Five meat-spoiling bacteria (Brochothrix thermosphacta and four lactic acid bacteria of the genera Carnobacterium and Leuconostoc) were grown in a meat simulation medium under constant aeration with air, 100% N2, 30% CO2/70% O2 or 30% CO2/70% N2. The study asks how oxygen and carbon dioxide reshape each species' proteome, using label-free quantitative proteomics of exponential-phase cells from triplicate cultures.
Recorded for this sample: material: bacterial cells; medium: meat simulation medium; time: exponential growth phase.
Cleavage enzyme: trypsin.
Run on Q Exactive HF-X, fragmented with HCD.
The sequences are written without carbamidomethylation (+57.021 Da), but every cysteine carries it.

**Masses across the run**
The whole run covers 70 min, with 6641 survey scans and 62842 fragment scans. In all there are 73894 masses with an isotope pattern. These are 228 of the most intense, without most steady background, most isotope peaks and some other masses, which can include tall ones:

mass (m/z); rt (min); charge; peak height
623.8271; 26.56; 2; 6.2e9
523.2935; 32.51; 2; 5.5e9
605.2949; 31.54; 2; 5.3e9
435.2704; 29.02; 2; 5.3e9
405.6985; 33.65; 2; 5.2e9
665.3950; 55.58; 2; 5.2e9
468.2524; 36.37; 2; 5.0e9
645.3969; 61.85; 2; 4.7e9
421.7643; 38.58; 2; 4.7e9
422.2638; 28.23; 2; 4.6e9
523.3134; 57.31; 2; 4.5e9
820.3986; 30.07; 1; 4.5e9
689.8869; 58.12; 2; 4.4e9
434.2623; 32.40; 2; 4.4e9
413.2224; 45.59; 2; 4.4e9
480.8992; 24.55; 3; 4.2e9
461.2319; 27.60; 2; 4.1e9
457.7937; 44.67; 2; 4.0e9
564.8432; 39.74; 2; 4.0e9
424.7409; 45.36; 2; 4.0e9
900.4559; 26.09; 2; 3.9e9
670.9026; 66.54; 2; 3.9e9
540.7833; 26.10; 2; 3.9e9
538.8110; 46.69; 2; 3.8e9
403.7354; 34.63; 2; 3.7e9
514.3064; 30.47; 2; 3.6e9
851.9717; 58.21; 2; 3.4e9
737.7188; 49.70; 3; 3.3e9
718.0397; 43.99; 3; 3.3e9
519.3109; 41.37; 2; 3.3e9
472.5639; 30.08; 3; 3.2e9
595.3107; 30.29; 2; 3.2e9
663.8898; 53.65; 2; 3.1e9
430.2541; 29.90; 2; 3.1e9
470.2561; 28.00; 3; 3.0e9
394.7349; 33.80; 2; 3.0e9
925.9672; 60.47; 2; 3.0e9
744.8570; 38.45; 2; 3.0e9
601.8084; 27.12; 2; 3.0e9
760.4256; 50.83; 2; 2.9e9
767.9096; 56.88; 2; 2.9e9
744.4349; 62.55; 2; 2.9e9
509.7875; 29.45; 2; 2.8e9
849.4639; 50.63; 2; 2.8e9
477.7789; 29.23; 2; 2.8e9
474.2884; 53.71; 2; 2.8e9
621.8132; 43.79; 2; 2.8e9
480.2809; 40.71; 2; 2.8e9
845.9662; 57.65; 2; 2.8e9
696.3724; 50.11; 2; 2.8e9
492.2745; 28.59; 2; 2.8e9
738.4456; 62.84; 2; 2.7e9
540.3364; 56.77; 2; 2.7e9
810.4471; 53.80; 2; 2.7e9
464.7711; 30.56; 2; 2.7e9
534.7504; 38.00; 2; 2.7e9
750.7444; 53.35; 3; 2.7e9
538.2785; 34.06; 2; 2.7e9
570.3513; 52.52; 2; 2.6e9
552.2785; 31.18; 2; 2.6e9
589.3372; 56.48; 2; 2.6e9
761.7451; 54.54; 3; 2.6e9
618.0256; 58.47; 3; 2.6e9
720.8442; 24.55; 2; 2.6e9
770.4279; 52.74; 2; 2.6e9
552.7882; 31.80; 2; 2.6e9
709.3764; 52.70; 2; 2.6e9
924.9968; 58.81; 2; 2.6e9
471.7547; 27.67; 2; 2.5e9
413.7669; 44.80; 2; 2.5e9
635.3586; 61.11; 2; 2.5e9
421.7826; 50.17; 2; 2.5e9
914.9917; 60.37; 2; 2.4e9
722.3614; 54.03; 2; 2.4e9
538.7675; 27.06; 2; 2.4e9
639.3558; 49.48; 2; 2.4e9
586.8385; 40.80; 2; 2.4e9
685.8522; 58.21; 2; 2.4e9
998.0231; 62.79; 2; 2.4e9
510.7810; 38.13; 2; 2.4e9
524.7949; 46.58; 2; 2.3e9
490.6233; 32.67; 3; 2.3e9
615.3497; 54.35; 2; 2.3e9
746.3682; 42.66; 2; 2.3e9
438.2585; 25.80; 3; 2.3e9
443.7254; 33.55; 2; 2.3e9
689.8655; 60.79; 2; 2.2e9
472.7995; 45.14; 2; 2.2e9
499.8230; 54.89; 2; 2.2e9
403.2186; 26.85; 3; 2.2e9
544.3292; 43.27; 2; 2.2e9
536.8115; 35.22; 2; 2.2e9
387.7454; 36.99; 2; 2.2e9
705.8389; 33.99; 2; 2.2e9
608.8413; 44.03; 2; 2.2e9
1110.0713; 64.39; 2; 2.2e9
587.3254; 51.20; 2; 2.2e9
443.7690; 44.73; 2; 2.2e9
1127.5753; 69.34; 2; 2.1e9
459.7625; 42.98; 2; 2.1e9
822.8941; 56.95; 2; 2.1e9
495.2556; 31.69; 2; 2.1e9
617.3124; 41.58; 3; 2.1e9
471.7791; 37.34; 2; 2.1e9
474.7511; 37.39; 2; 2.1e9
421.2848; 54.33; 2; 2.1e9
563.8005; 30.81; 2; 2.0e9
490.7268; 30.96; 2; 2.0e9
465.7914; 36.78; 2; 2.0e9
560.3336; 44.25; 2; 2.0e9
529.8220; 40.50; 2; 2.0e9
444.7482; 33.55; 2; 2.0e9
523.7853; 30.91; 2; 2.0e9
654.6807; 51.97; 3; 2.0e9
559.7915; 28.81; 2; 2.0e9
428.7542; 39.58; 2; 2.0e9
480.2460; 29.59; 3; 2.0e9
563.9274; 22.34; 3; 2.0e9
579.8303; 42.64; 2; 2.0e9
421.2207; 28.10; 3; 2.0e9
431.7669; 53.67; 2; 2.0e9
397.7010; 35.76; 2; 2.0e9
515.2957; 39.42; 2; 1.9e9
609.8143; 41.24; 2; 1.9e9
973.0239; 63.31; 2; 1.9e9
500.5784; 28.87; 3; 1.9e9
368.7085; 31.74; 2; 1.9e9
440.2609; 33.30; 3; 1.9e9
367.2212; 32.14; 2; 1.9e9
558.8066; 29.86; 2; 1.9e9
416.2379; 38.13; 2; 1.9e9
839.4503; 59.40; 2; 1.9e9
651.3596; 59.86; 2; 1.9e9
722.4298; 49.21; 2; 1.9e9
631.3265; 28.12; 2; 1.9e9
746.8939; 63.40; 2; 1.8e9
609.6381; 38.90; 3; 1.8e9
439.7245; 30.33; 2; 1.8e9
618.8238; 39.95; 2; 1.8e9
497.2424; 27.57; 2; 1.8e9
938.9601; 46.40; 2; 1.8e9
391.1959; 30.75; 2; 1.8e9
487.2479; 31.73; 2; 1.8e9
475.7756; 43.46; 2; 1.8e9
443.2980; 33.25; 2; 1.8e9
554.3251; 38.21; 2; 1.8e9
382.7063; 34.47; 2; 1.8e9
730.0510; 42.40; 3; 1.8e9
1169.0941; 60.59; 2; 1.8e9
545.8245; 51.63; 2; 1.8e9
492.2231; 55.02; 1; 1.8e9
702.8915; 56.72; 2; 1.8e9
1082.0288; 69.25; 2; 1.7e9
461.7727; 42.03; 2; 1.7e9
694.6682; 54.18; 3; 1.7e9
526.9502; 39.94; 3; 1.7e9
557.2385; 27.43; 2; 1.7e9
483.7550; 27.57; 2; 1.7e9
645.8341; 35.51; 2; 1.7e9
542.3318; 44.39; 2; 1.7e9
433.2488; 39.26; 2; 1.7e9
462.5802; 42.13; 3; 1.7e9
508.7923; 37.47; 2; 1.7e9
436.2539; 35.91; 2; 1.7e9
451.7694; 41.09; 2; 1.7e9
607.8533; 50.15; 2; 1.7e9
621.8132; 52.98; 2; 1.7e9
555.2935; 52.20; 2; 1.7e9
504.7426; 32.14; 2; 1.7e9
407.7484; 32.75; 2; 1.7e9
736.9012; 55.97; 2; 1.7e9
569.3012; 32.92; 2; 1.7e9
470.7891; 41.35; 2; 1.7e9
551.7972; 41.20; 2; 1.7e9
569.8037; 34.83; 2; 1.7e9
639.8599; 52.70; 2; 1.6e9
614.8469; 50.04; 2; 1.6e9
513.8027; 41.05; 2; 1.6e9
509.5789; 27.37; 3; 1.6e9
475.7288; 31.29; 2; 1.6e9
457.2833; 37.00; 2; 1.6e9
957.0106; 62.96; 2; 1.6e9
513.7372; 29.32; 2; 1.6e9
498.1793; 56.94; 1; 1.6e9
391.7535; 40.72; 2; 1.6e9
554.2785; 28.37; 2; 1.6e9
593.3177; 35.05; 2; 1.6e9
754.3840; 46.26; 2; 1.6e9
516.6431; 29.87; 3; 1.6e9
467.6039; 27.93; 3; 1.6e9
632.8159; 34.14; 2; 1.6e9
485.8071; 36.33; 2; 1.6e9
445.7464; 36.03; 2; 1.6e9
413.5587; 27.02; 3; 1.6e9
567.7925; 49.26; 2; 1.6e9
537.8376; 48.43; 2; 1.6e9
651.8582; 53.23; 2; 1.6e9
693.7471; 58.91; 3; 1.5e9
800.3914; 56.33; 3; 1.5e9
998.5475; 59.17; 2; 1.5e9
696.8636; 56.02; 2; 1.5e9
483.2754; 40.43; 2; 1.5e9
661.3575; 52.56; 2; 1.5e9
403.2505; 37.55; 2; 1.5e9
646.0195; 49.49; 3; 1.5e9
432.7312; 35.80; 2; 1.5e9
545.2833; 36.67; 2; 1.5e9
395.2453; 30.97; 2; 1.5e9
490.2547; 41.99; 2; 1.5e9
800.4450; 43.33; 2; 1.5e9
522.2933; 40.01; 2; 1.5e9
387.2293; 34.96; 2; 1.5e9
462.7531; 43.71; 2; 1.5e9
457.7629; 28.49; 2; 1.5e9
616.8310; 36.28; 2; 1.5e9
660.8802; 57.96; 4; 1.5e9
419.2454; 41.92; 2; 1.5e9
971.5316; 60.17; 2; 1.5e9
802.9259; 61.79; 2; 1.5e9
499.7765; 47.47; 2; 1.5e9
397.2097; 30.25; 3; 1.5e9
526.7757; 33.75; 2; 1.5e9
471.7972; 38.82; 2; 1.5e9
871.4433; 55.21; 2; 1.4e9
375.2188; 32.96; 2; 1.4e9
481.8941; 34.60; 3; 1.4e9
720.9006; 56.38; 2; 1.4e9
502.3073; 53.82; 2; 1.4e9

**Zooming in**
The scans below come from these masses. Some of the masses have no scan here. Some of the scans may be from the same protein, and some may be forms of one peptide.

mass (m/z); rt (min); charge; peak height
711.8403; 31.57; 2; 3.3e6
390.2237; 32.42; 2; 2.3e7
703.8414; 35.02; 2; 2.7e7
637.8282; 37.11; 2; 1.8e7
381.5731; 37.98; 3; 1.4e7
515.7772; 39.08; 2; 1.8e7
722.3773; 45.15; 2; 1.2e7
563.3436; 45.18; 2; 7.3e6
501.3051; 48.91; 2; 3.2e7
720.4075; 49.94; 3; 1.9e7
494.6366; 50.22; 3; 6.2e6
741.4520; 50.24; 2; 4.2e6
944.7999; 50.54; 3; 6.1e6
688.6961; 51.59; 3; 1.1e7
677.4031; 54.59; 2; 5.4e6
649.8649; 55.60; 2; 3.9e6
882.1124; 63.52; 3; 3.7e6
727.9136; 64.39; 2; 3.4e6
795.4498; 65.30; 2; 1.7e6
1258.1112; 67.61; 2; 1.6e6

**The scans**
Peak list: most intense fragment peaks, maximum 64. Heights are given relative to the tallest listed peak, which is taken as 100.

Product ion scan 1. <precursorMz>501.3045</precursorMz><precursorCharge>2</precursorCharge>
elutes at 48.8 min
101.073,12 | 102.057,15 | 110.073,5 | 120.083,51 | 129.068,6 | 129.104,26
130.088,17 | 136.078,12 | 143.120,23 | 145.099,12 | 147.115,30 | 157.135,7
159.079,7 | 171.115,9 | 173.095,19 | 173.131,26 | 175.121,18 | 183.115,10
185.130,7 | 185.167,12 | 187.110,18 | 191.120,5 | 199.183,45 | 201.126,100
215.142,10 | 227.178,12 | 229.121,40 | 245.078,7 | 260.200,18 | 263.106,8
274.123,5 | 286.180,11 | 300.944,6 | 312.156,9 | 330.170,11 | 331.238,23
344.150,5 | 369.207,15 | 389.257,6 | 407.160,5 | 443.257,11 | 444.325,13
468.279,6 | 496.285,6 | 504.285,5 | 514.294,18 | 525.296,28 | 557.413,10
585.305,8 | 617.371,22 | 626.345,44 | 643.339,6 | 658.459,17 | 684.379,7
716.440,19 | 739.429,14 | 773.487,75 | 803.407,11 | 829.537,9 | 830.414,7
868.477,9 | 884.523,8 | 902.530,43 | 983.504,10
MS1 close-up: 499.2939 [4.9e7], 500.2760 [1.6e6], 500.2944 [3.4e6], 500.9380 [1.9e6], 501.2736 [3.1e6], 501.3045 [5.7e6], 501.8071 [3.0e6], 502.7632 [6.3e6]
ID: VEDTLLALK
Confidence: 0.99
Marked peaks: y(1) at 147.115 | y(2) at 260.200 | y(3) at 331.238 | y(4) at 444.325 | y(5) at 557.413 | y(6) at 658.459 | y(7) at 773.487 | y(8) at 902.530 | b(2) at 229.121 | b(3) at 344.150 | y(1)-H2O at 129.104 | y(1)-NH3 at 130.088 | y(8)-H2O at 884.523 | y(8)-NH3++ at 443.257 | a(2) at 201.126 | internal-DTL at 330.170 | immonium E at 102.057
Looks chimeric with: IIGSFDEITGVGHR (3+), giving y(1) at 175.121 | b(2) at 227.178 | y(3) at 369.207 | y(5) at 525.296 | y(6) at 626.345 | y(7) at 739.429 | y(8) at 868.477 | y(9) at 983.504

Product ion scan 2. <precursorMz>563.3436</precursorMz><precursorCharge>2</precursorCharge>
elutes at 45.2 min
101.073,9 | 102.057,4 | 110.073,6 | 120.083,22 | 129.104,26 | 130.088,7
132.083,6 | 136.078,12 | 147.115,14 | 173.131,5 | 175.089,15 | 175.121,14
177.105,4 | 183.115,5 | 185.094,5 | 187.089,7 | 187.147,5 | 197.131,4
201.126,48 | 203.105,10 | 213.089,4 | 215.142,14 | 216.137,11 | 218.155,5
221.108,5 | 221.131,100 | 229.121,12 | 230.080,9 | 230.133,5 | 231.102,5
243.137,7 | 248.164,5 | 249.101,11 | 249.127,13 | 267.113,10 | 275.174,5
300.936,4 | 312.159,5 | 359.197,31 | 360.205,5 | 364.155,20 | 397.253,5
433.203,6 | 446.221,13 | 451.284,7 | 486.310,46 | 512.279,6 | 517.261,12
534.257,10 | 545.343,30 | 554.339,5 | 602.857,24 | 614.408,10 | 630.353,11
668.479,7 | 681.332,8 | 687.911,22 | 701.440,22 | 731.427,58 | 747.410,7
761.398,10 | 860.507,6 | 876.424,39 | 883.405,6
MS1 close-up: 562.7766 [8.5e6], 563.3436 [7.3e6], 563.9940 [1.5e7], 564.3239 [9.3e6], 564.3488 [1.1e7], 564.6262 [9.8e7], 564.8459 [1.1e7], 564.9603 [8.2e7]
ID: (pyro)-QLSLSKPTLR
Confidence: 0.90
Marked peaks: y(1) at 175.121 | y(4) at 486.310 | y(5) at 614.408 | y(6) at 701.440 | y(8)++ at 451.284 | b(3) at 312.159 | b(5) at 512.279 | a(2) at 197.131 | precursor-H2O++ at 554.339 | immonium Q at 101.073
Looks chimeric with: TFDMLASPDK (2+), giving y(1) at 147.115 | b(2) at 249.127 | y(3) at 359.197 | b(3) at 364.155 | y(6) at 630.353 | y(7) at 761.398 | y(8) at 876.424

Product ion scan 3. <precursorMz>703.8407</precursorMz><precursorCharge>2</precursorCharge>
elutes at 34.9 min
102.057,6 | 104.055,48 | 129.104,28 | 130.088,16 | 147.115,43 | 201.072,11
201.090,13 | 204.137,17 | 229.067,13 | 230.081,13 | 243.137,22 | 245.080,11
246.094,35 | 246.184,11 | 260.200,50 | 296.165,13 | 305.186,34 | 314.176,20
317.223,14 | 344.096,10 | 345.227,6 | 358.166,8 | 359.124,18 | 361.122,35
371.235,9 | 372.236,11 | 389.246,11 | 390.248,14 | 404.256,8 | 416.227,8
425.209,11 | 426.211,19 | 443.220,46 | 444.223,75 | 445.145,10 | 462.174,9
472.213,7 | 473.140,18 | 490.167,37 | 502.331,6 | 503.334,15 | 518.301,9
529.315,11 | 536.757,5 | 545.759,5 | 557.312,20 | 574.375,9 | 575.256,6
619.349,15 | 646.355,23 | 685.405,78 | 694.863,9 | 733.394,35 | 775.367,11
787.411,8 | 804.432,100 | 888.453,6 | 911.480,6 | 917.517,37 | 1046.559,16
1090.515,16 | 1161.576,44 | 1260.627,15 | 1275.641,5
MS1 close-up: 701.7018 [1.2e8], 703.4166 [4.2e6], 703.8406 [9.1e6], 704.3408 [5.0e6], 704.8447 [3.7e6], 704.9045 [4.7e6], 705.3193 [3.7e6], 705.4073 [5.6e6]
ID: MNDEIANTNVTGK
Confidence: 0.99
Marked peaks: y(1) at 147.115 | y(2) at 204.137 | y(3) at 305.186 | y(4) at 404.256 | y(5) at 518.301 | y(6) at 619.349 | y(7) at 733.394 | y(8) at 804.432 | y(9) at 917.517 | y(10) at 1046.559 | y(12) at 1275.641 | b(2) at 246.094 | b(3) at 361.122 | b(4) at 490.167 | y(1)-H2O at 129.104 | y(1)-NH3 at 130.088 | y(8)-NH3 at 787.411 | b(2)-NH3 at 229.067 | b(3)-NH3 at 344.096 | b(4)-NH3 at 473.140 | a(4) at 462.174 | internal-ND at 230.081 | internal-EI at 243.137 | internal-DE at 245.080 | internal-EIA-H2O at 296.165 | internal-EIA at 314.176 | internal-DEI at 358.166 | internal-NDE at 359.124 | internal-NDEI at 472.213 | immonium E at 102.057 | immonium M at 104.055
Looks chimeric with: DRVSSTELSDAVK (2+), giving y(2) at 246.184 | y(3) at 317.223 | b(7) at 775.367 | b(8) at 888.453 | b(10) at 1090.515 | b(12) at 1260.627

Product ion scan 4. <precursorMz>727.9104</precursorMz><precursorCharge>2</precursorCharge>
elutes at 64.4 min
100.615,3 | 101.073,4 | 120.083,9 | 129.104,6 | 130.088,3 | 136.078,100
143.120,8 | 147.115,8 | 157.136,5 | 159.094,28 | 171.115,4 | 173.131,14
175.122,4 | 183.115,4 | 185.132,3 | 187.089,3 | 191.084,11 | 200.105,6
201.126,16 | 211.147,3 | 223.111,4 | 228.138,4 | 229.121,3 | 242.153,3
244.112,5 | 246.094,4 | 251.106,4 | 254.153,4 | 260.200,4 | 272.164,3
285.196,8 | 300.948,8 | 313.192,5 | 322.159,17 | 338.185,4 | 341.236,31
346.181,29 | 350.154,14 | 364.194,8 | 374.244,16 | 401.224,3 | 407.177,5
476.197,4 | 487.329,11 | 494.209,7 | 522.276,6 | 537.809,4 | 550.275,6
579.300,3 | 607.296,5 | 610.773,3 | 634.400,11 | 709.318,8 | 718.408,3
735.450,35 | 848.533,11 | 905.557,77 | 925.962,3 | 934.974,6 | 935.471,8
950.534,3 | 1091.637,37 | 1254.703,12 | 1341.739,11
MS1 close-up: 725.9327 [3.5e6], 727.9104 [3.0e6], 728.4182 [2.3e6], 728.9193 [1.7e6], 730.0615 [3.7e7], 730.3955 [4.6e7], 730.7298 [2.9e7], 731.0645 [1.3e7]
ID: SIYENITFALKR
Confidence: 0.90
Marked peaks: y(1) at 175.122 | y(4) at 487.329 | y(5) at 634.400 | y(6) at 735.450 | y(7) at 848.533 | y(9) at 1091.637 | y(10) at 1254.703 | b(2) at 201.126 | b(3) at 364.194 | y(9)-NH3++ at 537.809 | b(2)-H2O at 183.115 | b(3)-H2O at 346.181 | a(2) at 173.131 | internal-AL-CO at 157.136 | internal-AL at 185.132 | internal-NI at 228.138 | immonium F at 120.083 | immonium Y at 136.078

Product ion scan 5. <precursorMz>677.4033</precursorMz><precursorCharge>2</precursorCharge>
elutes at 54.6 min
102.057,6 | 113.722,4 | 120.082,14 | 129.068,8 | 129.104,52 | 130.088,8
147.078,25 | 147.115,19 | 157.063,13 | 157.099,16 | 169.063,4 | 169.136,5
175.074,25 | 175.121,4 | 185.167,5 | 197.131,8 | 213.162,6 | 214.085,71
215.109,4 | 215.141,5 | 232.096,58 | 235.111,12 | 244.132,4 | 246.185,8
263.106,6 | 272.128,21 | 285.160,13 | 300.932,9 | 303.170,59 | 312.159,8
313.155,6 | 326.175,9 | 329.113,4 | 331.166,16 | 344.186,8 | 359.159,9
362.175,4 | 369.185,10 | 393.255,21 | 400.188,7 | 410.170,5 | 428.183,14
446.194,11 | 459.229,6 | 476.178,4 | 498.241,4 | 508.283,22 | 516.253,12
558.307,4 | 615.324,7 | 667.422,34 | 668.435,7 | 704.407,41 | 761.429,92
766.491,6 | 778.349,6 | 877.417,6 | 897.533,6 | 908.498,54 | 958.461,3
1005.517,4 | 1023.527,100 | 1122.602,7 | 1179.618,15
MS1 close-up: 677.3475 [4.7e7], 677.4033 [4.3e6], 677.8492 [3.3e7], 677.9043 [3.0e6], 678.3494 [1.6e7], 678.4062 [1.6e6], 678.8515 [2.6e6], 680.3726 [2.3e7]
ID: ITEIMVPPINVK
Confidence: 0.90
Marked peaks: y(1) at 147.115 | y(2) at 246.185 | y(6) at 667.422 | y(7) at 766.491 | y(8) at 897.533 | b(2) at 215.141 | b(3) at 344.186 | y(1)-H2O at 129.104 | y(1)-NH3 at 130.088 | b(2)-H2O at 197.131 | b(3)-H2O at 326.175 | immonium E at 102.057

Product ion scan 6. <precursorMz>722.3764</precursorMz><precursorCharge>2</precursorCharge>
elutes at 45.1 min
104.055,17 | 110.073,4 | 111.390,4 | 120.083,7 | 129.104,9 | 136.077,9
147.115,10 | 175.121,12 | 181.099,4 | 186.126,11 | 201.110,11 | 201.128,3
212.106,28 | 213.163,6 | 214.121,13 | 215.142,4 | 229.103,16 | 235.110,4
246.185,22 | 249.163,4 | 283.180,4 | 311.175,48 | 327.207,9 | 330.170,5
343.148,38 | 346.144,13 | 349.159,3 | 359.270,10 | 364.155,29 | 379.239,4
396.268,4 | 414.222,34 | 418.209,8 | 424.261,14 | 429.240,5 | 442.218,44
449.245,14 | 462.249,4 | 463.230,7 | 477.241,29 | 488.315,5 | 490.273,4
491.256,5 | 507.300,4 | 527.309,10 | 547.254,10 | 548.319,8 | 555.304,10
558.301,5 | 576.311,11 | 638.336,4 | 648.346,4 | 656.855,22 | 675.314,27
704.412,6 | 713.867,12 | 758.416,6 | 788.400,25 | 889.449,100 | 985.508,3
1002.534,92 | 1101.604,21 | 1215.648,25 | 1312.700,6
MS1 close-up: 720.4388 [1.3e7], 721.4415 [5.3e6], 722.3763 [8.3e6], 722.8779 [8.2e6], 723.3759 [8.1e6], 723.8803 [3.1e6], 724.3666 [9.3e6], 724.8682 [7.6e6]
ID: MPNVITIQENER
Confidence: 0.99
Marked peaks: y(1) at 175.121 | y(3) at 418.209 | y(4) at 547.254 | y(5) at 675.314 | y(6) at 788.400 | y(7) at 889.449 | y(8) at 1002.534 | y(9) at 1101.604 | y(10) at 1215.648 | y(11) at 1312.700 | y(11)++ at 656.855 | b(2) at 229.103 | b(3) at 343.148 | b(4) at 442.218 | b(5) at 555.304 | y(8)-NH3 at 985.508 | y(11)-NH3++ at 648.346 | b(6)-H2O at 638.336 | a(2) at 201.110 | a(4) at 414.222 | a(5) at 527.309 | precursor-NH3++ at 713.867 | internal-NV-CO at 186.126 | internal-PN at 212.106 | internal-VI at 213.163 | internal-NV at 214.121 | internal-IT at 215.142 | internal-PNV at 311.175 | internal-NVI at 327.207 | internal-PNVI at 424.261 | immonium M at 104.055

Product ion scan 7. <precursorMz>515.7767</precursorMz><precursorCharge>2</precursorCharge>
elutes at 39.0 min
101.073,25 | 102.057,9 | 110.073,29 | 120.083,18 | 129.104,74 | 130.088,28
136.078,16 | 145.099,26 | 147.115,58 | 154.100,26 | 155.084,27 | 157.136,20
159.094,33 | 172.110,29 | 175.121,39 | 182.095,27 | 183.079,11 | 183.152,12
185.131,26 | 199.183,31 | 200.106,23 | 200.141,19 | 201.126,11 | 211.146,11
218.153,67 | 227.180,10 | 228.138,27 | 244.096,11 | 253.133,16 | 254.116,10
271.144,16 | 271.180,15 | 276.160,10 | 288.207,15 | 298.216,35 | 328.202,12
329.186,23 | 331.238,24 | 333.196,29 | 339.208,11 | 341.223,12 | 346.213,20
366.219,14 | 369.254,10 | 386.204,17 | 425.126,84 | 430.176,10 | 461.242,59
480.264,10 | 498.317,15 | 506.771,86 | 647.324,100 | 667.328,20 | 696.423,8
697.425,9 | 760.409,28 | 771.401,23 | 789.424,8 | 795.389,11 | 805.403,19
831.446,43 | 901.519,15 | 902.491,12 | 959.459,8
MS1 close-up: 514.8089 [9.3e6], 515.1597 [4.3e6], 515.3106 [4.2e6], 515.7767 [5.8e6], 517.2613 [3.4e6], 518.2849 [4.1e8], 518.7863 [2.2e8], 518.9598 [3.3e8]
ID: QAALWDQAK
Confidence: 0.99
Marked peaks: y(1) at 147.115 | y(2) at 218.153 | y(3) at 346.213 | y(4) at 461.242 | y(5) at 647.324 | y(6) at 760.409 | y(7) at 831.446 | y(8) at 902.491 | b(2) at 200.106 | b(3) at 271.144 | y(1)-H2O at 129.104 | y(1)-NH3 at 130.088 | y(2)-H2O at 200.141 | y(2)-NH3 at 201.126 | y(3)-H2O at 328.202 | y(3)-NH3 at 329.186 | b(2)-H2O at 182.095 | b(2)-NH3 at 183.079 | b(3)-H2O at 253.133 | b(3)-NH3 at 254.116 | b(4)-H2O at 366.219 | b(6)-H2O at 667.328 | b(7)-H2O at 795.389 | a(1) at 101.073 | a(2) at 172.110 | precursor-H2O++ at 506.771 | internal-AL-CO at 157.136 | internal-AL at 185.131 | internal-DQ at 244.096 | internal-WDQ at 430.176 | immonium W at 159.094

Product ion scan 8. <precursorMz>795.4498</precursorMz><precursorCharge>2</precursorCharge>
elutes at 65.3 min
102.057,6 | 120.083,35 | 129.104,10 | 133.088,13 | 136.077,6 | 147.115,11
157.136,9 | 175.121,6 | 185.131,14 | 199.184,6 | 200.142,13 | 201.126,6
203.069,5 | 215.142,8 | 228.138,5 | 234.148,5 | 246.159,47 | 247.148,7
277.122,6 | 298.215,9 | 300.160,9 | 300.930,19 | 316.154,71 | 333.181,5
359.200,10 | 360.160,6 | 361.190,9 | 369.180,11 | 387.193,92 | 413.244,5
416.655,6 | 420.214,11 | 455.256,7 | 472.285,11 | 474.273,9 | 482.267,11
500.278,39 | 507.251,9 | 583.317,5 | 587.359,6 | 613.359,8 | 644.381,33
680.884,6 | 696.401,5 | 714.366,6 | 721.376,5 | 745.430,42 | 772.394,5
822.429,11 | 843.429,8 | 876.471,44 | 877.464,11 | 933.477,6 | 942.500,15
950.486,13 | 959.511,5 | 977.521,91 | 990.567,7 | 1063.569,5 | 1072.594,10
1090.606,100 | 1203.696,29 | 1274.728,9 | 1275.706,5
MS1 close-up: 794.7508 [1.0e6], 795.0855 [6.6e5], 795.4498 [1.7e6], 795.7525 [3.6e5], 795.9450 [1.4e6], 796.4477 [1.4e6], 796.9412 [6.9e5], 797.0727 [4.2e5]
ID: SDLAILTMTGILDAR
Confidence: 0.90
Marked peaks: y(1) at 175.121 | y(2) at 246.159 | y(3) at 361.190 | y(4) at 474.273 | y(5) at 587.359 | y(6) at 644.381 | y(7) at 745.430 | y(8) at 876.471 | y(9) at 977.521 | y(10) at 1090.606 | y(11) at 1203.696 | y(12) at 1274.728 | b(2) at 203.069 | b(3) at 316.154 | b(4) at 387.193 | b(5) at 500.278 | b(6) at 613.359 | y(9)-H2O at 959.511 | y(10)-H2O at 1072.594 | b(4)-H2O at 369.180 | b(5)-H2O at 482.267 | b(7)-H2O at 696.401 | a(4) at 359.200 | a(5) at 472.285 | internal-LA-CO at 157.136 | internal-LA at 185.131 | internal-LT at 215.142 | internal-LAI at 298.215 | internal-DLA at 300.160 | internal-DLAI at 413.244

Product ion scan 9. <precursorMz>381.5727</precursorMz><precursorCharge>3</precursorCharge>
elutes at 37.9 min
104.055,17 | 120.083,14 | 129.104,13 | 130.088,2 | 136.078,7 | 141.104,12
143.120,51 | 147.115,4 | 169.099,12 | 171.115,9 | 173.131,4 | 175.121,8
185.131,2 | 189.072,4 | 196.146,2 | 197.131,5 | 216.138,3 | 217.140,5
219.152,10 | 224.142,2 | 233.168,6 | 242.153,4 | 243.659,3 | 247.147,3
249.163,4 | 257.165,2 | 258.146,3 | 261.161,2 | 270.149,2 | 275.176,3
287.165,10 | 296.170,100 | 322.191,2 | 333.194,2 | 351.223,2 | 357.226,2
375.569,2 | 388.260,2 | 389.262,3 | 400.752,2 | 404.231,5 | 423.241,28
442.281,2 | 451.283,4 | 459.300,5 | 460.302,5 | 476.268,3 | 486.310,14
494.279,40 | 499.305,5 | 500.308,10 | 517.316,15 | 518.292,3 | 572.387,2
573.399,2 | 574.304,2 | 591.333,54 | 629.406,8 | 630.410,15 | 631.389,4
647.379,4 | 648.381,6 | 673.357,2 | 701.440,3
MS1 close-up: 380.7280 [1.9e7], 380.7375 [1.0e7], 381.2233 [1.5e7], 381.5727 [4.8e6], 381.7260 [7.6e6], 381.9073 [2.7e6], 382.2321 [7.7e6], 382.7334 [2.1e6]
Compared with scan 2, the neutral mass is about 17.02 Da heavier. Recurring here: scan 2's y(1), y(4), y(6) and y(8)++.
ID: QLSLSKPTLR
Confidence: 0.90
Marked peaks: y(1) at 175.121 | y(4) at 486.310 | y(4)++ at 243.659 | y(6) at 701.440 | y(6)++ at 351.223 | y(8)++ at 451.283 | b(2) at 242.153 | b(2)-H2O at 224.142 | precursor-H2O+++ at 375.569
Looks chimeric with: MGIALQK (2+), giving y(1) at 147.115 | b(2) at 189.072 | y(2) at 275.176 | y(3) at 388.260 | y(4) at 459.300 | y(5) at 572.387 | y(6) at 629.406

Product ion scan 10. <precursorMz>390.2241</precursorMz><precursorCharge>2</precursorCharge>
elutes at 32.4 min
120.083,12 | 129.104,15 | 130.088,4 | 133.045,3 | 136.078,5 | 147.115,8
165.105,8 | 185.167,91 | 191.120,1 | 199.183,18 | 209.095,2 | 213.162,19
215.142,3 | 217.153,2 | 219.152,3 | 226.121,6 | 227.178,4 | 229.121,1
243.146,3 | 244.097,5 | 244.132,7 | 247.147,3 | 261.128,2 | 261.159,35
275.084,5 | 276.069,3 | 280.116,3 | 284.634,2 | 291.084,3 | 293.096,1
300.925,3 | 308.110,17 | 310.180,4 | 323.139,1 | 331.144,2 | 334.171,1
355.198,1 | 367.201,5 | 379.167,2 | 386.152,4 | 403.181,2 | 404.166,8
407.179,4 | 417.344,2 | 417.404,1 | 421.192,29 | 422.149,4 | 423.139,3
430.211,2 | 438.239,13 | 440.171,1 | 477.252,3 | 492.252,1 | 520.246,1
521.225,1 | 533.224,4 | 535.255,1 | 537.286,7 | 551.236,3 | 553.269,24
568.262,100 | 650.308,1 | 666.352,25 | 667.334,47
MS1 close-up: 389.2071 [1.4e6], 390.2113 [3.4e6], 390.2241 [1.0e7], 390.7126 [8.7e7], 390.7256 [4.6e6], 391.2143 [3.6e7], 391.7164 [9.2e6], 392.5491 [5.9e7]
ID: ILDAGYK
Confidence: 0.99
Marked peaks: y(1) at 147.115 | y(2) at 310.180 | y(3) at 367.201 | y(4) at 438.239 | y(5) at 553.269 | y(6) at 666.352 | b(2) at 227.178 | y(1)-H2O at 129.104 | y(1)-NH3 at 130.088 | y(5)-H2O at 535.255 | a(2) at 199.183 | immonium Y at 136.078

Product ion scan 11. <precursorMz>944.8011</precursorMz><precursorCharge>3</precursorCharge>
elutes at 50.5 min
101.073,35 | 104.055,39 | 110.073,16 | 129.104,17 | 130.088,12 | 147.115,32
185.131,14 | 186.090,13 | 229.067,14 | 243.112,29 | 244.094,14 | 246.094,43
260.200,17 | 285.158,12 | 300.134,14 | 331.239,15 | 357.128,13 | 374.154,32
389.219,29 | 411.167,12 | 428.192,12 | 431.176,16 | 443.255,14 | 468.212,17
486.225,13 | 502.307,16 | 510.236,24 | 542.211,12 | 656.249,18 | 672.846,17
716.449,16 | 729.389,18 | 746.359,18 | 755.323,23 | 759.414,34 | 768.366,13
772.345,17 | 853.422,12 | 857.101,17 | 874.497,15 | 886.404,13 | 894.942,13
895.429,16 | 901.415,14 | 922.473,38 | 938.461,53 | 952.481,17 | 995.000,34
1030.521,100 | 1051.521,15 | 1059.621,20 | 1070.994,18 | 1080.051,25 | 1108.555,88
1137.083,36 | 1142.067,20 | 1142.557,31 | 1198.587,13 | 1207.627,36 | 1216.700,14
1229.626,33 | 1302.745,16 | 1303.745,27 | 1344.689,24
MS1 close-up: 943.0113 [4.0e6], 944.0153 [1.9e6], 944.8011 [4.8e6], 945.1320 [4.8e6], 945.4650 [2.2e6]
ID: MNQGQNVALSTDDIHVWYGQNEAIK picked at isotope +1
Confidence: 0.99
Marked peaks: y(1) at 147.115 | y(2) at 260.200 | y(3) at 331.239 | y(7) at 759.414 | y(8) at 922.473 | y(9) at 1108.555 | y(10) at 1207.627 | y(11) at 1344.689 | y(11)++ at 672.846 | y(12)++ at 729.389 | y(15)++ at 894.942 | y(16)++ at 938.461 | y(17)++ at 995.000 | y(18)++ at 1030.521 | y(19)++ at 1080.051 | y(20)++ at 1137.083 | y(22)++ at 1229.626 | b(2) at 246.094 | b(3) at 374.154 | b(4) at 431.176 | b(7) at 772.345 | y(1)-H2O at 129.104 | y(1)-NH3 at 130.088 | y(4)-NH3 at 443.255 | b(2)-NH3 at 229.067 | b(3)-NH3 at 357.128 | b(5)-NH3 at 542.211 | b(6)-NH3 at 656.249 | b(7)-NH3 at 755.323 | b(16)-H2O++ at 853.422 | internal-AL at 185.131 | internal-QG at 186.090 | internal-NQ at 243.112 | internal-NE at 244.094 | internal-NVA at 285.158 | internal-NQG at 300.134 | internal-NQGQ at 428.192 | immonium Q at 101.073 | immonium M at 104.055 | immonium H at 110.073

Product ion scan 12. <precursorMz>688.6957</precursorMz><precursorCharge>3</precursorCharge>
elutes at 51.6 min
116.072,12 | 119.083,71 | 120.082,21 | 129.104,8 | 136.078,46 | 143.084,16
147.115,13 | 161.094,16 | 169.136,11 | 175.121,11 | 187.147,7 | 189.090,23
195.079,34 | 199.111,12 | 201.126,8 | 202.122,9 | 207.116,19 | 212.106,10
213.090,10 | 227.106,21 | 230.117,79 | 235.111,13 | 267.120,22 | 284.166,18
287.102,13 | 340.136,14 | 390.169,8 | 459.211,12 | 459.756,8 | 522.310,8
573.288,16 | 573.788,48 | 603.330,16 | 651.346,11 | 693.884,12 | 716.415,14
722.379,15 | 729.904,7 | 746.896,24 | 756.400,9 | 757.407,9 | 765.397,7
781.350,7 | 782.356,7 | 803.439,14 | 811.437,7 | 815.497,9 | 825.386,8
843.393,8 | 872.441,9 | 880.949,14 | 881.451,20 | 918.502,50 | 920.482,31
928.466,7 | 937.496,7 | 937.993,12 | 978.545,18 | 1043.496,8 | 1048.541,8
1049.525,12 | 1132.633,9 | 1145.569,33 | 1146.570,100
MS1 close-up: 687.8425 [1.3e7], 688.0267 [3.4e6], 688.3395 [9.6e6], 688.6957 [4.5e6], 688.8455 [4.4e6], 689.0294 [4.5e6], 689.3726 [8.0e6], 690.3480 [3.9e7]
ID: STISSTDTHTIPVAMIMTR picked at isotope +2
Confidence: 0.90
Marked peaks: y(1) at 175.121 | y(5) at 651.346 | y(6) at 722.379 | y(8) at 918.502 | y(8)++ at 459.756 | y(10) at 1132.633 | y(16)++ at 880.949 | y(17)++ at 937.496 | b(2) at 189.090 | y(7)-H2O at 803.439 | y(16)-NH3++ at 872.441 | b(3)-H2O at 284.166 | a(2) at 161.094 | y(16)++ isotope at 881.451 | y(17)++ isotope at 937.993

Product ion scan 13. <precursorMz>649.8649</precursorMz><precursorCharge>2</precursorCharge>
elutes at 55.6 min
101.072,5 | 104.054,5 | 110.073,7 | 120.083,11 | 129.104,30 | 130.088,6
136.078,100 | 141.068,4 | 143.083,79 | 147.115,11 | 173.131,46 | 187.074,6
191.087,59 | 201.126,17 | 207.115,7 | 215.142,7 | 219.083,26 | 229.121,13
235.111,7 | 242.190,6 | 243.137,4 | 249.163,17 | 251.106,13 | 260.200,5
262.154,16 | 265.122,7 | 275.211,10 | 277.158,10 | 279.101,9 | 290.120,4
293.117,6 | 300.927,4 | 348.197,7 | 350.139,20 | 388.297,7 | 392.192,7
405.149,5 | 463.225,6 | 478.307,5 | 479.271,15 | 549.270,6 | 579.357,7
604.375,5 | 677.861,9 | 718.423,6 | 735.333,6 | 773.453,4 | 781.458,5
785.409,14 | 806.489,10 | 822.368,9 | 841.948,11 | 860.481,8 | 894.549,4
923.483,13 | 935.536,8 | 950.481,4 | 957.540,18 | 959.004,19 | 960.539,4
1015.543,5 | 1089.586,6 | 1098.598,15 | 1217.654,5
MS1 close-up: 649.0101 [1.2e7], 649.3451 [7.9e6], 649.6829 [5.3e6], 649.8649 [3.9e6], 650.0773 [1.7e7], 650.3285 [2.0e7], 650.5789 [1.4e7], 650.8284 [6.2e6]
Relative to scan 4, the neutral mass is about 156.09 Da lighter. The peaks in common include scan 4's b(2). Shifted by that mass: scan 4's y(5) to 478.307 (y(4) here), y(6) to 579.357 (y(5) here), y(9) to 935.536 (y(8) here), y(10) to 1098.598 (y(9) here).
ID: SIYENITFALK
Confidence: 0.99
Marked peaks: y(1) at 147.115 | y(2) at 260.200 | y(4) at 478.307 | y(5) at 579.357 | y(7) at 806.489 | y(8) at 935.536 | y(9) at 1098.598 | b(2) at 201.126 | y(1)-H2O at 129.104 | y(1)-NH3 at 130.088 | y(2)-H2O at 242.190 | b(8)-H2O at 950.481 | a(2) at 173.131 | immonium F at 120.083 | immonium Y at 136.078

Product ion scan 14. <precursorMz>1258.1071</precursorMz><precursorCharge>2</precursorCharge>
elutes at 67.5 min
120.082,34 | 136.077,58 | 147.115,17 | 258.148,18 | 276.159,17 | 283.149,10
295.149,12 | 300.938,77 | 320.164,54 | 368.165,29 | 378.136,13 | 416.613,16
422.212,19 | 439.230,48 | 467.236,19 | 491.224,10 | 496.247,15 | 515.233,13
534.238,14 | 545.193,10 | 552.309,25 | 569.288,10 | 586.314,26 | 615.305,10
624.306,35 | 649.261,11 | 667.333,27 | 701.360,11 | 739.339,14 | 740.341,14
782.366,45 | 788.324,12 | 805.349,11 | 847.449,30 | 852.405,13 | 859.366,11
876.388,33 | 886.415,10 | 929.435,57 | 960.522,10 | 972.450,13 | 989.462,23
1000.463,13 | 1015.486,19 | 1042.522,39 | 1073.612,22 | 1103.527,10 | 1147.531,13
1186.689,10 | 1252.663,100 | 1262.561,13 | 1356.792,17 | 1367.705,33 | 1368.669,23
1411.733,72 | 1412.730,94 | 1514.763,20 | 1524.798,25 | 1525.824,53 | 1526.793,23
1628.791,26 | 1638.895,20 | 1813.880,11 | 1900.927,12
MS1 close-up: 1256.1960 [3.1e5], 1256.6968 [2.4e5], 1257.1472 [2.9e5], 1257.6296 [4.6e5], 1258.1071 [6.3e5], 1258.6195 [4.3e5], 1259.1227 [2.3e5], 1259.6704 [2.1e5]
ID: VGYFFSGQNFDPLLFDDLYEK picked at isotope +1
Confidence: 0.99
Marked peaks: y(1) at 147.115 | y(2) at 276.159 | y(3) at 439.230 | y(4) at 552.309 | y(5) at 667.333 | y(6) at 782.366 | y(7) at 929.435 | y(8) at 1042.522 | y(10) at 1252.663 | y(11) at 1367.705 | y(12) at 1514.763 | y(13) at 1628.791 | y(15) at 1813.880 | y(16) at 1900.927 | b(3) at 320.164 | b(4) at 467.236 | b(8) at 886.415 | b(9) at 1000.463 | b(10) at 1147.531 | b(11) at 1262.561 | y(2)-H2O at 258.148 | y(17)-H2O++ at 1015.486 | b(7)-H2O at 740.341 | internal-FF at 295.149 | internal-GYF at 368.165 | internal-FDD at 378.136 | internal-GYFF at 515.233 | internal-PLLFDD at 701.360 | immonium F at 120.082 | immonium Y at 136.077

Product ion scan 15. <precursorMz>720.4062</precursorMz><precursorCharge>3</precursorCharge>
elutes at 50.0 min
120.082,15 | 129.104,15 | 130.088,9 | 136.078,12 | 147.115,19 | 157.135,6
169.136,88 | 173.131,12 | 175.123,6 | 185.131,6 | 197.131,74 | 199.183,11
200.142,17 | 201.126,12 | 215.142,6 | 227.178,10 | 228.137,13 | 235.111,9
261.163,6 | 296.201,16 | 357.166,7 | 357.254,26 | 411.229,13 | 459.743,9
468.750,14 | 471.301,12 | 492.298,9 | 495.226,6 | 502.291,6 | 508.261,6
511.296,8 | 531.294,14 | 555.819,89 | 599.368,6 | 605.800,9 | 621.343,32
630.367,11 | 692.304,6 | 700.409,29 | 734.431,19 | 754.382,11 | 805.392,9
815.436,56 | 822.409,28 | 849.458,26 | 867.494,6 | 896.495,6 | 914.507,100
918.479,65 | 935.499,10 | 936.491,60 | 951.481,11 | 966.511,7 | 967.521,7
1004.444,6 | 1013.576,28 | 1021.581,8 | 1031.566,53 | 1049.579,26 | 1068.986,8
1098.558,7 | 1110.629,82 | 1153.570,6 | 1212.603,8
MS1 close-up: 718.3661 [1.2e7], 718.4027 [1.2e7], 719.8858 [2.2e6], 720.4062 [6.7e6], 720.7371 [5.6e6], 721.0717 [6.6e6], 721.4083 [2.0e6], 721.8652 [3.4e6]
ID: IIQHEIDSIPVVDTQNPLK
Confidence: 0.99
Marked peaks: y(1) at 147.115 | y(3) at 357.254 | y(4) at 471.301 | y(6) at 700.409 | y(7) at 815.436 | y(8) at 914.507 | y(9) at 1013.576 | y(10) at 1110.629 | y(10)++ at 555.819 | b(2) at 227.178 | b(4) at 492.298 | b(5) at 621.343 | b(6) at 734.431 | b(7) at 849.458 | b(8) at 936.491 | b(8)++ at 468.750 | b(9) at 1049.579 | y(1)-H2O at 129.104 | y(1)-NH3 at 130.088 | y(8)-H2O at 896.495 | b(8)-H2O at 918.479 | b(8)-H2O++ at 459.743 | b(9)-H2O at 1031.566 | a(2) at 199.183 | a(9) at 1021.581 | internal-PV-CO at 169.136 | internal-SI-CO at 173.131 | internal-PV at 197.131 | internal-SI at 201.126 | internal-PVV at 296.201 | internal-PVVD at 411.229 | internal-HEID at 495.226 | internal-IQHE at 508.261

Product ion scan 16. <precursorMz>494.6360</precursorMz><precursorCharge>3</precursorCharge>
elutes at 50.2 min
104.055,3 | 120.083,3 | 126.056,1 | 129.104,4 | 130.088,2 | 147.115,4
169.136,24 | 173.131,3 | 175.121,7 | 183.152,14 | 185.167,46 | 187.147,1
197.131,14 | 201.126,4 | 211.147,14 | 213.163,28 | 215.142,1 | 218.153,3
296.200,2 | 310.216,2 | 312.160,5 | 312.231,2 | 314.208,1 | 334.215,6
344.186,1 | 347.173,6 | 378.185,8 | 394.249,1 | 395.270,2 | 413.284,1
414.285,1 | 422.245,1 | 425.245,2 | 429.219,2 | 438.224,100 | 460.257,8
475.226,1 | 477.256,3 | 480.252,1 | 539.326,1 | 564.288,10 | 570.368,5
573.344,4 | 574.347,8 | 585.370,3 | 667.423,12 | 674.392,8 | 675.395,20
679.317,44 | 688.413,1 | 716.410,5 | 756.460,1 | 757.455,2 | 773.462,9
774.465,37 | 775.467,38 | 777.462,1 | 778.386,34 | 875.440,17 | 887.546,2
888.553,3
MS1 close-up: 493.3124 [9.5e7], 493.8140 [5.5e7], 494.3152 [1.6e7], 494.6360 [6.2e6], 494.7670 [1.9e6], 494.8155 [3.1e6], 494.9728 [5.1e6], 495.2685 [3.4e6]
ID: KITEIMVPPINVK
Confidence: 0.90
Marked peaks: y(1) at 147.115 | y(5) at 570.368 | y(6) at 667.423 | y(6)++ at 334.215 | b(5) at 585.370 | b(6) at 716.410 | y(1)-H2O at 129.104 | y(1)-NH3 at 130.088 | a(6) at 688.413 | immonium M at 104.055
Looks chimeric with: VIVTLLGDR (2+), giving y(1) at 175.121 | b(2) at 213.163 | b(3) at 312.231 | y(3) at 347.173 | b(4) at 413.284 | y(4) at 460.257 | y(5) at 573.344 | y(6) at 674.392 | y(7) at 773.462

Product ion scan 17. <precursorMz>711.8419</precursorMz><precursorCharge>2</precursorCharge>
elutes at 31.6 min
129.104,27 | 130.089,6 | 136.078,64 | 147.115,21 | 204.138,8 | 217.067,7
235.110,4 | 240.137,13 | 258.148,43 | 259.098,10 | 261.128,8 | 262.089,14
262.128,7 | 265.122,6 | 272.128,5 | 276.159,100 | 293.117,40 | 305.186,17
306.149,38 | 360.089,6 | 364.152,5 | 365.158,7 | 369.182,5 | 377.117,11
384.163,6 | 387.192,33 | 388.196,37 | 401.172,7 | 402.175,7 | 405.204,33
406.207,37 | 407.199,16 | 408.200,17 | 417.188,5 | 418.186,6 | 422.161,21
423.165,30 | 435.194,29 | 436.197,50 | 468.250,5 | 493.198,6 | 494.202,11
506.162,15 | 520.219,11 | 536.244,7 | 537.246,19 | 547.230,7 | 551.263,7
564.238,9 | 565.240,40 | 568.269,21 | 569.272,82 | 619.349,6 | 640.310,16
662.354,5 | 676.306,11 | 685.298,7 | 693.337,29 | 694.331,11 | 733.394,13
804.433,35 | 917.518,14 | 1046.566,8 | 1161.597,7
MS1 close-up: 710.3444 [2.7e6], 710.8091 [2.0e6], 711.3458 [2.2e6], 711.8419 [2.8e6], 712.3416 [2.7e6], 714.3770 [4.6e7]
Against scan 3, this peptide measures about 16.00 Da heavier. The peaks in common include that scan's y(1), y(2), y(3), y(6), y(7), y(8), y(9) and y(10). Moved by the same mass: scan 3's b(2) to 262.089, b(3) to 377.117, b(4) to 506.162.
ID: M(ox)NDEIANTNVTGK
Confidence: 0.99
Marked peaks: y(1) at 147.115 | y(2) at 204.138 | y(3) at 305.186 | y(6) at 619.349 | y(7) at 733.394 | y(8) at 804.433 | y(9) at 917.518 | y(10) at 1046.566 | y(11) at 1161.597 | b(2) at 262.089 | b(3) at 377.117 | b(4) at 506.162 | y(1)-H2O at 129.104 | y(1)-NH3 at 130.089 | b(3)-NH3 at 360.089

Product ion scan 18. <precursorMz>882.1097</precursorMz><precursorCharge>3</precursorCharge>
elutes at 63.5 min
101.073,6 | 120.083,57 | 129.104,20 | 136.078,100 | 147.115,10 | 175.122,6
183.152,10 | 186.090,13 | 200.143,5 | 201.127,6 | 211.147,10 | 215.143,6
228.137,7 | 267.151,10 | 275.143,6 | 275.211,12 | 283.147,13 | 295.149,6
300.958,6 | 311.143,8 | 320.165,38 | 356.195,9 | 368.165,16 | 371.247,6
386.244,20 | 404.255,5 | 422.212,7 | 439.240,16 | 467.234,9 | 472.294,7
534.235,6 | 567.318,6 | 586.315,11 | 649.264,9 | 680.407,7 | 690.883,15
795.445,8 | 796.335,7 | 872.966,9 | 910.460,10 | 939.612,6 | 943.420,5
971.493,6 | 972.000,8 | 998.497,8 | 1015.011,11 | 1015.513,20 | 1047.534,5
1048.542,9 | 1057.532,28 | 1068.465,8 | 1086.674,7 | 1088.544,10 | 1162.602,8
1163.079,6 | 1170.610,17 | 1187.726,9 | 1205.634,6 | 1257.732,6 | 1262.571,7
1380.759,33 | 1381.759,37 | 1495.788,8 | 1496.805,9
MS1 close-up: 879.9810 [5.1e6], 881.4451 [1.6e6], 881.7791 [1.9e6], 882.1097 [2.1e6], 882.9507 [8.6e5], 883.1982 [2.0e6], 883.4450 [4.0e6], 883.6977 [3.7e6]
ID: VGYFFSGQNFDPLLFDDLYEKK picked at isotope +2
Confidence: 0.98
Marked peaks: y(1) at 147.115 | y(2) at 275.211 | y(3) at 404.255 | y(4) at 567.318 | y(5) at 680.407 | y(7) at 910.460 | y(8) at 1057.532 | y(9) at 1170.610 | y(11) at 1380.759 | y(11)++ at 690.883 | y(12) at 1495.788 | y(16)++ at 971.493 | y(17)++ at 1015.011 | y(18)++ at 1088.544 | b(3) at 320.165 | b(4) at 467.234 | b(11) at 1262.571 | y(3)-H2O at 386.244 | a(2) at 129.104 | a(4) at 439.240 | internal-PL-CO at 183.152 | internal-GQ at 186.090 | internal-PL at 211.147 | internal-FF-CO at 267.151 | internal-YF-CO at 283.147 | internal-FF at 295.149 | internal-YF at 311.143 | internal-GYF at 368.165 | immonium Q at 101.073 | immonium F at 120.083 | immonium Y at 136.078 | y(16)++ isotope at 972.000 | y(17)++ isotope at 1015.513 | y(11) isotope at 1381.759 | y(12) isotope at 1496.805

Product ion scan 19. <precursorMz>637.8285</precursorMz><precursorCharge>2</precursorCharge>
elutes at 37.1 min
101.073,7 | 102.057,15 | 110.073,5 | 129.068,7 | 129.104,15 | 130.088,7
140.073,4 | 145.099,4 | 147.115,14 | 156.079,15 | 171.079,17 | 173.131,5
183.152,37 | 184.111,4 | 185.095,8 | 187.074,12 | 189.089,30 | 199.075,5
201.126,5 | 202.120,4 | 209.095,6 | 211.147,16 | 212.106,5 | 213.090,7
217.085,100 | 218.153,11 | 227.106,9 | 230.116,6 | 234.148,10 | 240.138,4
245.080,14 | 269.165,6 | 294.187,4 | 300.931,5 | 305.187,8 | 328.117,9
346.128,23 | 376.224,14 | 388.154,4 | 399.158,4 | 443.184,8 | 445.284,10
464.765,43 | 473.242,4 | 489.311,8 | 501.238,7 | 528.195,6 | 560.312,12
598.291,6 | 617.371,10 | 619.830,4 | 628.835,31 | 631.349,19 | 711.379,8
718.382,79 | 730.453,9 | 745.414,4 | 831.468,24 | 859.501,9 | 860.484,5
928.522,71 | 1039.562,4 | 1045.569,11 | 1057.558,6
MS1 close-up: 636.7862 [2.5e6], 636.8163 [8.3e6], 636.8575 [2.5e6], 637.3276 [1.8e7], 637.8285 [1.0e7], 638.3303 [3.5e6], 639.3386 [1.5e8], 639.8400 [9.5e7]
ID: TDEPISADNIAK picked at isotope +1
Confidence: 0.99
Marked peaks: y(1) at 147.115 | y(2) at 218.153 | y(4) at 445.284 | y(5) at 560.312 | y(6) at 631.349 | y(7) at 718.382 | y(8) at 831.468 | y(9) at 928.522 | y(9)++ at 464.765 | y(10) at 1057.558 | b(2) at 217.085 | b(3) at 346.128 | b(4) at 443.184 | y(1)-H2O at 129.104 | y(1)-NH3 at 130.088 | y(2)-NH3 at 201.126 | y(10)-H2O at 1039.562 | b(2)-H2O at 199.075 | b(3)-H2O at 328.117 | a(2) at 189.089 | internal-PI-CO at 183.152 | internal-AD at 187.074 | internal-EP-H2O at 209.095 | internal-PI at 211.147 | internal-EP at 227.106 | internal-DE at 245.080 | internal-SADN at 388.154 | internal-PISADN at 598.291 | immonium E at 102.057

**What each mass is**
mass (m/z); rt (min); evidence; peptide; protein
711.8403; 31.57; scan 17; M(ox)NDEIANTNVTGK; pstB
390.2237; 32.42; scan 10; ILDAGYK; Helix-turn-helix transcriptional regulator (A0AAW9JWW1)
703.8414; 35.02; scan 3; MNDEIANTNVTGK; pstB
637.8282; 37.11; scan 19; TDEPISADNIAK picked at isotope +1; Helix-turn-helix transcriptional regulator (A0AAW9JWW1)
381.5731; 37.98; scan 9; QLSLSKPTLR; Helix-turn-helix transcriptional regulator (A0AAW9JWW1)
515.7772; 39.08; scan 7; QAALWDQAK; pstB
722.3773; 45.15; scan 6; MPNVITIQENER; Helix-turn-helix transcriptional regulator (A0AAW9JWW1)
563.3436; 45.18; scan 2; (pyro)-QLSLSKPTLR; Helix-turn-helix transcriptional regulator (A0AAW9JWW1)
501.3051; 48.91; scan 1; VEDTLLALK; pstB
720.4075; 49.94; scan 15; IIQHEIDSIPVVDTQNPLK; Helix-turn-helix transcriptional regulator (A0AAW9JWW1)
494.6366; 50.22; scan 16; KITEIMVPPINVK; Helix-turn-helix transcriptional regulator (A0AAW9JWW1)
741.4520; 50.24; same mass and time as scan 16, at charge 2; KITEIMVPPINVK; Helix-turn-helix transcriptional regulator (A0AAW9JWW1)
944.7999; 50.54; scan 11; MNQGQNVALSTDDIHVWYGQNEAIK picked at isotope +1; pstB
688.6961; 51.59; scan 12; STISSTDTHTIPVAMIMTR picked at isotope +2; Helix-turn-helix transcriptional regulator (A0AAW9JWW1)
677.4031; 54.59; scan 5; ITEIMVPPINVK; Helix-turn-helix transcriptional regulator (A0AAW9JWW1)
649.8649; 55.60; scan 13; SIYENITFALK; pstB
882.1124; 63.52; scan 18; VGYFFSGQNFDPLLFDDLYEKK picked at isotope +2; Helix-turn-helix transcriptional regulator (A0AAW9JWW1)
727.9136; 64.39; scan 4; SIYENITFALKR; pstB
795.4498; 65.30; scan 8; SDLAILTMTGILDAR; Helix-turn-helix transcriptional regulator (A0AAW9JWW1)
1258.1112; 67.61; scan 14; VGYFFSGQNFDPLLFDDLYEK picked at isotope +1; Helix-turn-helix transcriptional regulator (A0AAW9JWW1)

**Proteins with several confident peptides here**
- Scans 1, 3, 4, 7, 11, 13 and 17: 6 peptides of Phosphate ABC transporter ATP-binding protein PstB (pstB, A0AAW9K3H2). These scans cover residues 1-25, 57-69, 104-115, 134-142 and 190-198 of its 255 residues.
- Scans 2, 5, 6, 8, 9, 10, 12, 14, 15, 16, 18 and 19: 11 peptides of Helix-turn-helix transcriptional regulator (RAK27_04895, A0AAW9JWW1). These scans cover residues 16-52, 55-88 and 128-184 of its 207 residues.